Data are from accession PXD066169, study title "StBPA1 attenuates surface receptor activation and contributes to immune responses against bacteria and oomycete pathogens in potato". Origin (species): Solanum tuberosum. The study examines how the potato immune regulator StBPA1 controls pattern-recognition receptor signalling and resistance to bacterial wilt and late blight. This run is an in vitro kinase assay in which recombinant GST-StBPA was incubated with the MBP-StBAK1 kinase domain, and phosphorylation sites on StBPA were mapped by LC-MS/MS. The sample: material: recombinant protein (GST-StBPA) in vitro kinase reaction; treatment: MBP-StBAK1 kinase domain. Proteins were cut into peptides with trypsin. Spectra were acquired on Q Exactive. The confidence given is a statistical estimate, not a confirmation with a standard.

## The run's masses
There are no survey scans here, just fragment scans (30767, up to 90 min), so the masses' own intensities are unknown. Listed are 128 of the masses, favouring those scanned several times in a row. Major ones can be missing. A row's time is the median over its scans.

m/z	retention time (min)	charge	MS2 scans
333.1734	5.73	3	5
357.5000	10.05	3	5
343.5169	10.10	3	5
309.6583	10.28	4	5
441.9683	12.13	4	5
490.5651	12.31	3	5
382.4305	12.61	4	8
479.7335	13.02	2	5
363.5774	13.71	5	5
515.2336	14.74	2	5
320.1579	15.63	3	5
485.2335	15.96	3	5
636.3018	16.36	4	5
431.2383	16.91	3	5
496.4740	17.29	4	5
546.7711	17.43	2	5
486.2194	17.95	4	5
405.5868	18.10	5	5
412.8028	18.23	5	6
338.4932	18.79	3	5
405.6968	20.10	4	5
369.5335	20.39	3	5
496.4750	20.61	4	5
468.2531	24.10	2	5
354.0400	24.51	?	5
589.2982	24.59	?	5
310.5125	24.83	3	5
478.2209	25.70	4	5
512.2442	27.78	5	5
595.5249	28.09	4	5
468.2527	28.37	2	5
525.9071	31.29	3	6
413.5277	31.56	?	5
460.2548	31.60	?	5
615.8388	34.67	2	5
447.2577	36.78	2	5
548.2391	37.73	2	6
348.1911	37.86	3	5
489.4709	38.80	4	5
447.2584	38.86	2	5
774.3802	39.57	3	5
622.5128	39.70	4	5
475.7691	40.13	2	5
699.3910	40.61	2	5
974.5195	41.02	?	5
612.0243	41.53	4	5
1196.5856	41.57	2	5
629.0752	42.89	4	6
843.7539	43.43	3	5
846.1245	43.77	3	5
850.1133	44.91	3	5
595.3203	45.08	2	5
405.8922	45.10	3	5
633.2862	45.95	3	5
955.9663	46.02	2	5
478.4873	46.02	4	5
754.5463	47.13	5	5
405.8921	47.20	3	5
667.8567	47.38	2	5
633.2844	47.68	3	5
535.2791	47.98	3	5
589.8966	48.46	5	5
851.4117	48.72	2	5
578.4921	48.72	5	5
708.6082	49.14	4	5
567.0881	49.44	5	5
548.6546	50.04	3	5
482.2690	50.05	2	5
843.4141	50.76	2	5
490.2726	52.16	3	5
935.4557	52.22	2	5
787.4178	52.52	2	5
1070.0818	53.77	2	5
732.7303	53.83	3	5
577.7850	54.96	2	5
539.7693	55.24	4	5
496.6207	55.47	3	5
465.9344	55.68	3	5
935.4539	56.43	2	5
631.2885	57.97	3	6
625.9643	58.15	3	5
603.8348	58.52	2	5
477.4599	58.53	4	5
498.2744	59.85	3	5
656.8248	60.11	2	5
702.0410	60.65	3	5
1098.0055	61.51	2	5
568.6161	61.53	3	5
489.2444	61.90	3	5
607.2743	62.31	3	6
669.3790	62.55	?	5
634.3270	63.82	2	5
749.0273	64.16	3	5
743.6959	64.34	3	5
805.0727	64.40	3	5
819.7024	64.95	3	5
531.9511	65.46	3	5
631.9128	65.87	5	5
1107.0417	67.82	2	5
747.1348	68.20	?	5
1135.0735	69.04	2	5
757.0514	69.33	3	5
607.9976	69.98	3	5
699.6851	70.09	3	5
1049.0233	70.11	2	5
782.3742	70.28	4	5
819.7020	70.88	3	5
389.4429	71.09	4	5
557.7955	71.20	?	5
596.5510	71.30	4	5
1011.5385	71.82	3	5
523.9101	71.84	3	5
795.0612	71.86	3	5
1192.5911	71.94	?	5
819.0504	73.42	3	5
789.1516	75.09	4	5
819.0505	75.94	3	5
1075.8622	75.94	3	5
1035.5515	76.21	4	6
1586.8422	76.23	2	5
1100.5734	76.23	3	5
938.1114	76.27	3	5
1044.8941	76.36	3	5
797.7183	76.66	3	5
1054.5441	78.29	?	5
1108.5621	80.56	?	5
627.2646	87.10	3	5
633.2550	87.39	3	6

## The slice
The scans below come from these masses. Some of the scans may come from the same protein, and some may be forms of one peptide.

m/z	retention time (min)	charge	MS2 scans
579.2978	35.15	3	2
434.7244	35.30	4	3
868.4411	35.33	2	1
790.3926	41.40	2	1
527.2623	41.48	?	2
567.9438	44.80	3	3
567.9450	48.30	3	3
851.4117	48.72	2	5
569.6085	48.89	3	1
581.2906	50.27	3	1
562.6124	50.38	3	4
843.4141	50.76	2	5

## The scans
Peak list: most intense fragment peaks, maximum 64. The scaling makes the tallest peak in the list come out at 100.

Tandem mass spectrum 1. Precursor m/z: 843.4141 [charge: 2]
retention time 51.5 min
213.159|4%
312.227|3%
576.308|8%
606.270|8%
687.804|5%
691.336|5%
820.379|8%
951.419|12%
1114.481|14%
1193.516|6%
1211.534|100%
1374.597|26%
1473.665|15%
Explained peaks:
m/z 576.308: y6
m/z 691.336: y7
m/z 820.379: y8
m/z 951.419: y9
m/z 1114.481: y10
m/z 1211.534: y11
m/z 606.270: y11^2
m/z 1374.597: y12
m/z 687.804: y12^2
m/z 1473.665: y13
m/z 213.159: b2
m/z 312.227: b3
m/z 1193.516: y11-H2O
Assignment: VLVYPYMEN[Deamidated]GSVASR
Est. probability: 98%

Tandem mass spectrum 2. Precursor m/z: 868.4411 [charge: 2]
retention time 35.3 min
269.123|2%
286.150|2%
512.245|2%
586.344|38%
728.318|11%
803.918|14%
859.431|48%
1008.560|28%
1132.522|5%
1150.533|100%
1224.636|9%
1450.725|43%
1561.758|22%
Explained peaks:
m/z 586.344: y4
m/z 1008.560: y8
m/z 1224.636: y10
m/z 1450.725: y12
m/z 803.918: y13^2
m/z 286.150: b2
m/z 512.245: b4
m/z 728.318: b6
m/z 1150.533: b10
m/z 1561.758: b13
m/z 269.123: b2-NH3
m/z 1132.522: b10-H2O
m/z 859.431: precursor-H2O^2
Assignment: ERPESEPPLDWPKR
Est. probability: 90%

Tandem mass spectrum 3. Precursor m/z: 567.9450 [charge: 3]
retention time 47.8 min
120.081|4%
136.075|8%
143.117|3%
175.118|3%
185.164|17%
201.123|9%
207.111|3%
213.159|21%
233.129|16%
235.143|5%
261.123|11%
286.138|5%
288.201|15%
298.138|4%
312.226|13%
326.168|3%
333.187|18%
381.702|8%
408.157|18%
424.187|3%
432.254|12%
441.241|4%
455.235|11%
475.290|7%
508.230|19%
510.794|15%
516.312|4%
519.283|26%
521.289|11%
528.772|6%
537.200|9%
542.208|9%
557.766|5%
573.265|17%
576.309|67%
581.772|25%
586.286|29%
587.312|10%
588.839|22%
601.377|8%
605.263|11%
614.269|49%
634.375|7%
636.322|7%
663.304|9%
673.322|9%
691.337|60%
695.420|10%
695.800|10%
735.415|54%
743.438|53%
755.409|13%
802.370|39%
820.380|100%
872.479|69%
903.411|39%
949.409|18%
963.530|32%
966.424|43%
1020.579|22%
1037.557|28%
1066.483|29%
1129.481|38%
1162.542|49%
Compared with scan 1, the neutral mass is about 16.00 Da heavier. The peaks in common include scan 1's b2, b3, y6, y7 and y8. Shifted by that mass, divided by the ion's charge: scan 1's y11^2 to 614.269, y12^2 to 695.800.
Explained peaks:
m/z 175.118: y1
m/z 333.187: y3
m/z 432.254: y4
m/z 519.283: y5
m/z 576.309: y6
m/z 691.337: y7
m/z 820.380: y8
m/z 614.269: y11^2
m/z 695.800: y12^2
m/z 213.159: b2
m/z 312.226: b3
m/z 475.290: b4
m/z 735.415: b6
m/z 673.322: y7-H2O
m/z 802.370: y8-H2O
m/z 903.411: y9-CH4SO
m/z 949.409: y9-H2O
m/z 1066.483: y10-CH4SO
m/z 605.263: y11-H2O^2
m/z 185.164: a2
m/z 233.129: internal YP-CO
m/z 261.123: internal YP
m/z 408.157: internal PYM[Oxidation]
m/z 424.187: internal YPY
m/z 537.200: internal PYM[Oxidation]E
m/z 136.075: immonium Y
Assignment: VLVYPYM[Oxidation]EN[Deamidated]GSVASR
Est. probability: 98%

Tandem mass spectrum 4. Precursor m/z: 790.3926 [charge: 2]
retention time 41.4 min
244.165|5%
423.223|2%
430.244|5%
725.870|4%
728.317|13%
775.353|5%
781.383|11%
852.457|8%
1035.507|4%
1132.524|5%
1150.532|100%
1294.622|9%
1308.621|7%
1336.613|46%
Relative to scan 2, this peptide measures about 156.10 Da lighter. The peaks in common include scan 2's b6 and b10. Moved by the same mass, divided by the ion's charge: scan 2's y4 to 430.244 (y3 here), y8 to 852.457 (y7 here), y12 to 1294.622 (y11 here), y13^2 to 725.870 (y12^2 here).
Explained peaks:
m/z 244.165: y2
m/z 430.244: y3
m/z 852.457: y7
m/z 1294.622: y11
m/z 725.870: y12^2
m/z 728.317: b6
m/z 1035.507: b9
m/z 1150.532: b10
m/z 1336.613: b11
m/z 1132.524: b10-H2O
m/z 1308.621: a11
m/z 781.383: precursor-H2O^2
m/z 423.223: internal PPLD
Assignment: ERPESEPPLDWPK
Est. probability: 99%

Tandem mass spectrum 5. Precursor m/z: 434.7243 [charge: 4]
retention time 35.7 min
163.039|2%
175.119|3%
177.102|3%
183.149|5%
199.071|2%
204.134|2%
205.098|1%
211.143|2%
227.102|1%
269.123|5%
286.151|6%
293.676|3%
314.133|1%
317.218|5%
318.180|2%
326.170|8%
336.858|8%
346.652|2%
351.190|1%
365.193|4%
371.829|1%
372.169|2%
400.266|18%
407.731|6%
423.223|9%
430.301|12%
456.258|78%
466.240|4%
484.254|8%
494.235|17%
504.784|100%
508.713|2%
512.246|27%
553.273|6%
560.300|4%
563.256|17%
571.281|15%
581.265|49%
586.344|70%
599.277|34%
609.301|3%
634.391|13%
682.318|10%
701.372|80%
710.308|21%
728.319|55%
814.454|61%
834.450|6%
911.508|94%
The same neutral mass as scan 2, in a different charge state and at about the same time. Shared peaks include that scan's b2, b4, b6 and y4.
Explained peaks:
m/z 175.119: y1
m/z 400.266: y3
m/z 586.344: y4
m/z 293.676: y4^2
m/z 701.372: y5
m/z 351.190: y5^2
m/z 814.454: y6
m/z 407.731: y6^2
m/z 911.508: y7
m/z 456.258: y7^2
m/z 504.784: y8^2
m/z 336.858: y8^3
m/z 286.151: b2
m/z 512.246: b4
m/z 599.277: b5
m/z 728.319: b6
m/z 560.300: y9-H2O^2
m/z 269.123: b2-NH3
m/z 365.193: b3-H2O
m/z 494.235: b4-H2O
m/z 581.265: b5-H2O
m/z 710.308: b6-H2O
m/z 484.254: a4
m/z 571.281: a5
m/z 183.149: internal PL-CO
m/z 211.143: internal PL
m/z 227.102: internal PE
m/z 314.133: internal PES
m/z 326.170: internal PLD
m/z 423.223: internal PPLD
m/z 609.301: internal PPLDW
Assignment: ERPESEPPLDWPKR
Est. probability: 99%

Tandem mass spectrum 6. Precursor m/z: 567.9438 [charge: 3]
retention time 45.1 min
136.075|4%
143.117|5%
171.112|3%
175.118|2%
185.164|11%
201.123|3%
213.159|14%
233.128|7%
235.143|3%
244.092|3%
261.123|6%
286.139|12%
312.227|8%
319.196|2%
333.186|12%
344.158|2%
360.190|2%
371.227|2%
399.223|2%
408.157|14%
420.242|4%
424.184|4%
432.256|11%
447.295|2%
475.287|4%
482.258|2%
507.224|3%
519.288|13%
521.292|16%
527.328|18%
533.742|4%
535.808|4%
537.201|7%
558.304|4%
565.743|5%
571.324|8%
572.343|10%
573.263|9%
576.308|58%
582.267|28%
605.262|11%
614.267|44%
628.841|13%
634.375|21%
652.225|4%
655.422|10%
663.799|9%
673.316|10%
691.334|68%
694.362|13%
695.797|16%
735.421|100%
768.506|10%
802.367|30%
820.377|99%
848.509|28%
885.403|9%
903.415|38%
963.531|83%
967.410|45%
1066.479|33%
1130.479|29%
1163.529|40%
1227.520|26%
Same precursor as scan 3, but 3 min earlier. Shared peaks include that scan's y3, y4, y5, y6, y7, y8, y11^2 and y12^2.
Explained peaks:
m/z 175.118: y1
m/z 333.186: y3
m/z 432.256: y4
m/z 519.288: y5
m/z 576.308: y6
m/z 691.334: y7
m/z 820.377: y8
m/z 967.410: y9
m/z 1130.479: y10
m/z 565.743: y10^2
m/z 1227.520: y11
m/z 614.267: y11^2
m/z 695.797: y12^2
m/z 213.159: b2
m/z 312.227: b3
m/z 475.287: b4
m/z 572.343: b5
m/z 558.304: y6-H2O
m/z 802.367: y8-H2O
m/z 903.415: y9-CH4SO
m/z 1066.479: y10-CH4SO
m/z 533.742: y10-CH4SO^2
m/z 1163.529: y11-CH4SO
m/z 582.267: y11-CH4SO^2
m/z 605.262: y11-H2O^2
m/z 663.799: y12-CH4SO^2
m/z 185.164: a2
m/z 447.295: a4
m/z 143.117: internal VA-CO
m/z 171.112: internal VA
m/z 233.128: internal YP-CO
m/z 261.123: internal YP
m/z 360.190: internal VYP
m/z 408.157: internal PYM[Oxidation]
m/z 424.184: internal YPY
m/z 537.201: internal PYM[Oxidation]E
m/z 652.225: internal PYM[Oxidation]EN[Deamidated]
m/z 136.075: immonium Y
Assignment: VLVYPYM[Oxidation]EN[Deamidated]GSVASR
Est. probability: 99%

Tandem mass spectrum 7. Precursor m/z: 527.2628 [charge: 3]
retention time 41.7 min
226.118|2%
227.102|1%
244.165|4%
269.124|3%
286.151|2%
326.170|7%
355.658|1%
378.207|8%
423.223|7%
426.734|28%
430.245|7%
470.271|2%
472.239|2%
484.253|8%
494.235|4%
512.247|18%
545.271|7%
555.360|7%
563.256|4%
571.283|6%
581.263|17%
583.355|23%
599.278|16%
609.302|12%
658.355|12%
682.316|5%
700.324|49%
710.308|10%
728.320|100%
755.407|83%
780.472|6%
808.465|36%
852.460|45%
Same neutral mass as scan 4, in a different charge state and at about the same time. Shared peaks include that scan's b6, y2, y3 and y7.
Explained peaks:
m/z 244.165: y2
m/z 430.245: y3
m/z 545.271: y4
m/z 658.355: y5
m/z 755.407: y6
m/z 378.207: y6^2
m/z 852.460: y7
m/z 426.734: y7^2
m/z 286.151: b2
m/z 512.247: b4
m/z 599.278: b5
m/z 728.320: b6
m/z 269.124: b2-NH3
m/z 494.235: b4-H2O
m/z 581.263: b5-H2O
m/z 710.308: b6-H2O
m/z 355.658: b6-H2O^2
m/z 484.253: a4
m/z 571.283: a5
m/z 700.324: a6
m/z 227.102: internal PE
m/z 326.170: internal PLD
m/z 423.223: internal PPLD
m/z 609.302: internal PPLDW
Assignment: ERPESEPPLDWPK
Est. probability: 99%

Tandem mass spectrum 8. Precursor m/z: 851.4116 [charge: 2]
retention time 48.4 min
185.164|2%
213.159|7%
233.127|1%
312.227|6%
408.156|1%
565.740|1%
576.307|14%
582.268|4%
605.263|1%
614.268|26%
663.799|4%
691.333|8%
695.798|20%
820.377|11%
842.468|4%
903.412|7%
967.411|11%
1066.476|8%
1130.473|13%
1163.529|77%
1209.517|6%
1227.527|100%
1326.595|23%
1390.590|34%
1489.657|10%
Same neutral mass as scan 6, at another charge, but 3 min later. Recurring here: scan 6's y7, y8, y9, y10, y10^2, y11, y11^2 and y12^2.
Explained peaks:
m/z 576.307: y6
m/z 691.333: y7
m/z 820.377: y8
m/z 967.411: y9
m/z 1130.473: y10
m/z 565.740: y10^2
m/z 1227.527: y11
m/z 614.268: y11^2
m/z 1390.590: y12
m/z 695.798: y12^2
m/z 1489.657: y13
m/z 213.159: b2
m/z 312.227: b3
m/z 903.412: y9-CH4SO
m/z 1066.476: y10-CH4SO
m/z 1163.529: y11-CH4SO
m/z 1209.517: y11-H2O
m/z 582.268: y11-CH4SO^2
m/z 605.263: y11-H2O^2
m/z 1326.595: y12-CH4SO
m/z 663.799: y12-CH4SO^2
m/z 185.164: a2
m/z 408.156: internal PYM[Oxidation]
Assignment: VLVYPYM[Oxidation]EN[Deamidated]GSVASR
Est. probability: 99%

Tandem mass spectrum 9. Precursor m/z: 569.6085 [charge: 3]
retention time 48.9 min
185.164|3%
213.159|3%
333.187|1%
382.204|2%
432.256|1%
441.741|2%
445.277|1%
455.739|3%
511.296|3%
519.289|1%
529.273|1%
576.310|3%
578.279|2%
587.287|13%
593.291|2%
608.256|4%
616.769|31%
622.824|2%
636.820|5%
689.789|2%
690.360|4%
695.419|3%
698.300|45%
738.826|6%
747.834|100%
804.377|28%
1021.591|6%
Relative to scan 1, the neutral mass is about 20.99 Da heavier. Recurring here: that scan's b2 and y6. Shifted by that mass, divided by the ion's charge: that scan's y11^2 to 616.769, y12^2 to 698.300.
Explained peaks:
m/z 333.187: y3
m/z 432.256: y4
m/z 519.289: y5
m/z 576.310: y6
m/z 616.769: y11^2
m/z 698.300: y12^2
m/z 747.834: y13^2
m/z 804.377: y14^2
m/z 213.159: b2
m/z 608.256: y11-NH3^2
m/z 689.789: y12-NH3^2
m/z 738.826: y13-H2O^2
m/z 185.164: a2
Assignment: VLVYPYMENGSVASR + a sodium ion in place of a proton (+21.982 Da) (site open)
Est. probability: 90%

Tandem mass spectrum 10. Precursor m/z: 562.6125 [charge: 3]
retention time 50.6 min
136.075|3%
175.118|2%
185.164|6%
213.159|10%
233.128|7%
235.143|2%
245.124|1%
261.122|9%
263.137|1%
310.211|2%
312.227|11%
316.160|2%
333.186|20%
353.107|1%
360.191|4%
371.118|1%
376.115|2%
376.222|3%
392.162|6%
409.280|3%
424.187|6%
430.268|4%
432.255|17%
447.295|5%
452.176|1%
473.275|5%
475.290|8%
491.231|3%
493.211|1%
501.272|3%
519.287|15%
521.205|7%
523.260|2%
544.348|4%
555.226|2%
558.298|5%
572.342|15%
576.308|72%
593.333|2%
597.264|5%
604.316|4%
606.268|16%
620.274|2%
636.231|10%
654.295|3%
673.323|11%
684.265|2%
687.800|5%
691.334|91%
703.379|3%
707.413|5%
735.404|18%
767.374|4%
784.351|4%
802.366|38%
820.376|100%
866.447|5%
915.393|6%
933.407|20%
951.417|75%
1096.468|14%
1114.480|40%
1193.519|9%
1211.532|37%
The same neutral mass as scan 1, at another charge. Recurring here: scan 1's y6, y7, y8, y9, y10, y11, y11^2 and y12^2.
Explained peaks:
m/z 175.118: y1
m/z 333.186: y3
m/z 432.255: y4
m/z 519.287: y5
m/z 576.308: y6
m/z 691.334: y7
m/z 820.376: y8
m/z 951.417: y9
m/z 1114.480: y10
m/z 1211.532: y11
m/z 606.268: y11^2
m/z 687.800: y12^2
m/z 213.159: b2
m/z 312.227: b3
m/z 475.290: b4
m/z 572.342: b5
m/z 735.404: b6
m/z 866.447: b7
m/z 245.124: y2-NH3
m/z 316.160: y3-NH3
m/z 501.272: y5-H2O
m/z 558.298: y6-H2O
m/z 673.323: y7-H2O
m/z 802.366: y8-H2O
m/z 933.407: y9-H2O
m/z 1096.468: y10-H2O
m/z 1193.519: y11-H2O
m/z 597.264: y11-H2O^2
m/z 185.164: a2
m/z 447.295: a4
m/z 544.348: a5
m/z 707.413: a6
m/z 233.128: internal YP-CO
m/z 235.143: internal VY-CO
m/z 261.122: internal YP
m/z 263.137: internal VY
m/z 360.191: internal VYP
m/z 376.115: internal MEN[Deamidated]
m/z 376.222: internal LVY
m/z 392.162: internal PYM
m/z 424.187: internal YPY
m/z 473.275: internal LVYP
m/z 521.205: internal PYME
m/z 555.226: internal YPYM
m/z 636.231: internal PYMEN[Deamidated]
m/z 136.075: immonium Y
Assignment: VLVYPYMEN[Deamidated]GSVASR
Est. probability: 99%

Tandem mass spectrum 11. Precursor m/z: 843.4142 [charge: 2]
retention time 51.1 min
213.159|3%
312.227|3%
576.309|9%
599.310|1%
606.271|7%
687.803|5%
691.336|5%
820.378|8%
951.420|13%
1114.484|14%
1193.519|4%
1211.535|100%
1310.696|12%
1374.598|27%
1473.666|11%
Same precursor as scan 1 and at about the same time. The peaks in common include that scan's y8, y9, y10, y11, y11^2, y12, y12^2 and y13.
Explained peaks:
m/z 576.309: y6
m/z 691.336: y7
m/z 820.378: y8
m/z 951.420: y9
m/z 1114.484: y10
m/z 1211.535: y11
m/z 606.271: y11^2
m/z 1374.598: y12
m/z 687.803: y12^2
m/z 1473.666: y13
m/z 213.159: b2
m/z 312.227: b3
m/z 1193.519: y11-H2O
Assignment: VLVYPYMEN[Deamidated]GSVASR
Est. probability: 98%

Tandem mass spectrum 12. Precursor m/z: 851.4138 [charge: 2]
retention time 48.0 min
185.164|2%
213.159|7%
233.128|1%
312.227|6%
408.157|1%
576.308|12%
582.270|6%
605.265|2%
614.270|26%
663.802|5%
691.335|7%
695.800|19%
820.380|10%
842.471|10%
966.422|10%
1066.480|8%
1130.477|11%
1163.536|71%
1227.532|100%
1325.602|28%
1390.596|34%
Same neutral mass as scan 3, at another charge and at about the same time. Recurring here: that scan's b2, b3, y6, y7, y8, y11^2 and y12^2.
Explained peaks:
m/z 576.308: y6
m/z 691.335: y7
m/z 820.380: y8
m/z 1130.477: y10
m/z 1227.532: y11
m/z 614.270: y11^2
m/z 1390.596: y12
m/z 695.800: y12^2
m/z 213.159: b2
m/z 312.227: b3
m/z 1066.480: y10-CH4SO
m/z 1163.536: y11-CH4SO
m/z 582.270: y11-CH4SO^2
m/z 605.265: y11-H2O^2
m/z 663.802: y12-CH4SO^2
m/z 185.164: a2
m/z 408.157: internal PYM[Oxidation]
Assignment: VLVYPYM[Oxidation]EN[Deamidated]GSVASR
Est. probability: 98%

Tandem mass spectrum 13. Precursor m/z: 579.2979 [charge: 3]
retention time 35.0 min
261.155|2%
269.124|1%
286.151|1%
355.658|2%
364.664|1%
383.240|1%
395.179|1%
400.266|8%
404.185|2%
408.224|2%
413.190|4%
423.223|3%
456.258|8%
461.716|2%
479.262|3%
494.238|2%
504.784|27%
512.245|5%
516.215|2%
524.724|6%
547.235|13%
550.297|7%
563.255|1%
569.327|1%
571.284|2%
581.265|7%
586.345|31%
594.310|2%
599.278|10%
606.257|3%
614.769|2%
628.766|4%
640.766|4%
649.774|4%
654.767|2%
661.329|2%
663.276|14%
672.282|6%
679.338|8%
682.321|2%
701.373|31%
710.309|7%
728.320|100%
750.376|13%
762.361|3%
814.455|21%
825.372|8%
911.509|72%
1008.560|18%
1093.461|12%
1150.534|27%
Same neutral mass as scan 5, in a different charge state. Shared peaks include scan 5's b6, y3, y4, y5, y6, y7, y7^2 and y8^2.
Explained peaks:
m/z 400.266: y3
m/z 586.345: y4
m/z 701.373: y5
m/z 814.455: y6
m/z 911.509: y7
m/z 456.258: y7^2
m/z 1008.560: y8
m/z 504.784: y8^2
m/z 286.151: b2
m/z 512.245: b4
m/z 599.278: b5
m/z 728.320: b6
m/z 364.664: b6^2
m/z 825.372: b7
m/z 413.190: b7^2
m/z 461.716: b8^2
m/z 1150.534: b10
m/z 383.240: y3-NH3
m/z 269.124: b2-NH3
m/z 494.238: b4-H2O
m/z 581.265: b5-H2O
m/z 710.309: b6-H2O
m/z 355.658: b6-H2O^2
m/z 404.185: b7-H2O^2
m/z 571.284: a5
m/z 423.223: internal PPLD
Assignment: ERPESEPPLDWPKR
Est. probability: 99%

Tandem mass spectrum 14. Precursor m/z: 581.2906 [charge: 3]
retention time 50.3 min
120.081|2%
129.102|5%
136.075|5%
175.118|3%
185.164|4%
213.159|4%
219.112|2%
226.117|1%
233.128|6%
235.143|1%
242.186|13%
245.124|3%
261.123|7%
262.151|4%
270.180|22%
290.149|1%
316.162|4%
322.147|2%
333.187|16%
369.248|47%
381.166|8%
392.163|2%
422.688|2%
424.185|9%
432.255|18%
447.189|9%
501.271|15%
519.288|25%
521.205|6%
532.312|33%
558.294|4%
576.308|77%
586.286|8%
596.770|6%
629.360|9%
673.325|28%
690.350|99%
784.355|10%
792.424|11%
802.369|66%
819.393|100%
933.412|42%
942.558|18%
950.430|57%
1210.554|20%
Relative to scan 9, this peptide measures about 35.05 Da heavier. Shared peaks include scan 9's y3, y4, y5 and y6.
Explained peaks:
m/z 175.118: y1
m/z 262.151: y2
m/z 333.187: y3
m/z 432.255: y4
m/z 519.288: y5
m/z 576.308: y6
m/z 690.350: y7
m/z 819.393: y8
m/z 950.430: y9
m/z 1210.554: y11
m/z 270.180: b2
m/z 369.248: b3
m/z 532.312: b4
m/z 629.360: b5
m/z 792.424: b6
m/z 245.124: y2-NH3
m/z 316.162: y3-NH3
m/z 501.271: y5-H2O
m/z 558.294: y6-H2O
m/z 673.325: y7-NH3
m/z 802.369: y8-NH3
m/z 933.412: y9-NH3
m/z 596.770: y11-H2O^2
m/z 129.102: a1
m/z 242.186: a2
m/z 185.164: internal LV-CO
m/z 213.159: internal LV
m/z 233.128: internal YP-CO
m/z 261.123: internal YP
m/z 392.163: internal PYM
m/z 424.185: internal YPY
m/z 521.205: internal PYME
m/z 136.075: immonium Y
Assignment: [Carbamidomethyl]-VLVYPYMENGSVASR
Est. probability: 75%
Next best: something unlisted 25%

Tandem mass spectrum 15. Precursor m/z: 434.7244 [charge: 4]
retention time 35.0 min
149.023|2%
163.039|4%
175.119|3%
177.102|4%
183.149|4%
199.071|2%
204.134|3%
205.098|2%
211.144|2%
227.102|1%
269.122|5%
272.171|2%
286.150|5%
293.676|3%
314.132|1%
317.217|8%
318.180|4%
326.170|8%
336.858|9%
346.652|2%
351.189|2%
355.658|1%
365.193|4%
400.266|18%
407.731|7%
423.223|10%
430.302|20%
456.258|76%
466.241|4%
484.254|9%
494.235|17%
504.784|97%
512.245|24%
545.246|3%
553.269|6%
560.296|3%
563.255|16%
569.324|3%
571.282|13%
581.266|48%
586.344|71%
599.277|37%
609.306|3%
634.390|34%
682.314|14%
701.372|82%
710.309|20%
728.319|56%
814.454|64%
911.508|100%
Same precursor as scan 5. The peaks in common include that scan's y5, y5^2, y6, y6^2, y7, y7^2, y8^2 and y8^3.
Explained peaks:
m/z 175.119: y1
m/z 400.266: y3
m/z 586.344: y4
m/z 293.676: y4^2
m/z 701.372: y5
m/z 351.189: y5^2
m/z 814.454: y6
m/z 407.731: y6^2
m/z 911.508: y7
m/z 456.258: y7^2
m/z 504.784: y8^2
m/z 336.858: y8^3
m/z 286.150: b2
m/z 512.245: b4
m/z 599.277: b5
m/z 728.319: b6
m/z 569.324: y4-NH3
m/z 560.296: y9-H2O^2
m/z 269.122: b2-NH3
m/z 365.193: b3-H2O
m/z 494.235: b4-H2O
m/z 581.266: b5-H2O
m/z 710.309: b6-H2O
m/z 355.658: b6-H2O^2
m/z 484.254: a4
m/z 571.282: a5
m/z 183.149: internal PL-CO
m/z 211.144: internal PL
m/z 227.102: internal PE
m/z 314.132: internal PES
m/z 326.170: internal PLD
m/z 423.223: internal PPLD
m/z 609.306: internal PPLDW
Assignment: ERPESEPPLDWPKR
Est. probability: 99%

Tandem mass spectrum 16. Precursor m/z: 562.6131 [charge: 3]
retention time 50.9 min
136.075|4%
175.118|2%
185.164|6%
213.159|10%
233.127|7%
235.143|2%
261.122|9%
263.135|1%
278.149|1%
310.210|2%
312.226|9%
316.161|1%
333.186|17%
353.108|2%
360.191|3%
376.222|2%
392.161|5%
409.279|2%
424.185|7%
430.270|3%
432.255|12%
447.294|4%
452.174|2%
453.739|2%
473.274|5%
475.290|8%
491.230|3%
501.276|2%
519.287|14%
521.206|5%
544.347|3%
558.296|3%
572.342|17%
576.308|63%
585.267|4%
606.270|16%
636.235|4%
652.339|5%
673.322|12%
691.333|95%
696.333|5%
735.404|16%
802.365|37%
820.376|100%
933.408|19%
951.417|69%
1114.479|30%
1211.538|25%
Same precursor as scan 10 and at about the same time. Recurring here: scan 10's y5, y6, y7, y8, y9, y10, y11 and y11^2.
Explained peaks:
m/z 175.118: y1
m/z 333.186: y3
m/z 432.255: y4
m/z 519.287: y5
m/z 576.308: y6
m/z 691.333: y7
m/z 820.376: y8
m/z 951.417: y9
m/z 1114.479: y10
m/z 1211.538: y11
m/z 606.270: y11^2
m/z 213.159: b2
m/z 312.226: b3
m/z 475.290: b4
m/z 572.342: b5
m/z 735.404: b6
m/z 316.161: y3-NH3
m/z 501.276: y5-H2O
m/z 558.296: y6-H2O
m/z 673.322: y7-H2O
m/z 802.365: y8-H2O
m/z 933.408: y9-H2O
m/z 185.164: a2
m/z 447.294: a4
m/z 544.347: a5
m/z 233.127: internal YP-CO
m/z 235.143: internal VY-CO
m/z 261.122: internal YP
m/z 263.135: internal VY
m/z 360.191: internal VYP
m/z 376.222: internal LVY
m/z 392.161: internal PYM
m/z 424.185: internal YPY
m/z 473.274: internal LVYP
m/z 521.206: internal PYME
m/z 636.235: internal PYMEN[Deamidated]
m/z 136.075: immonium Y
Assignment: VLVYPYMEN[Deamidated]GSVASR
Est. probability: 99%

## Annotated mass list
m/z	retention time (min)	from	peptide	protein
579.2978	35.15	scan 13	ERPESEPPLDWPKR	SERK3A
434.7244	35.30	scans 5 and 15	ERPESEPPLDWPKR	SERK3A
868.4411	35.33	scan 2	ERPESEPPLDWPKR	SERK3A
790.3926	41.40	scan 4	ERPESEPPLDWPK	SERK3A
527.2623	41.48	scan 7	ERPESEPPLDWPK	SERK3A
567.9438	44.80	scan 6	VLVYPYM[Oxidation]EN[Deamidated]GSVASR	SERK3A
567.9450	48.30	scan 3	VLVYPYM[Oxidation]EN[Deamidated]GSVASR	SERK3A
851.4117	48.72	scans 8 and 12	VLVYPYM[Oxidation]EN[Deamidated]GSVASR	SERK3A
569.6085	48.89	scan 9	VLVYPYMENGSVASR + a sodium ion in place of a proton (+21.982 Da) (site open)	SERK3A
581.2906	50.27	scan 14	[Carbamidomethyl]-VLVYPYMENGSVASR (uncertain)	SERK3A, if the peptide is right
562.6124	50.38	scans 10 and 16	VLVYPYMEN[Deamidated]GSVASR	SERK3A
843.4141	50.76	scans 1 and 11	VLVYPYMEN[Deamidated]GSVASR	SERK3A

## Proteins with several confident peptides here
- Scans 1, 2, 3, 4, 5, 6, 7, 8, 9, 10, 11, 12, 13, 15 and 16: 3 peptides of non-specific serine/threonine protein kinase (SERK3A, A0A060IW76). These scans cover residues 362-376 and 379-392 of its 615 residues. Scan 14 may belong here too.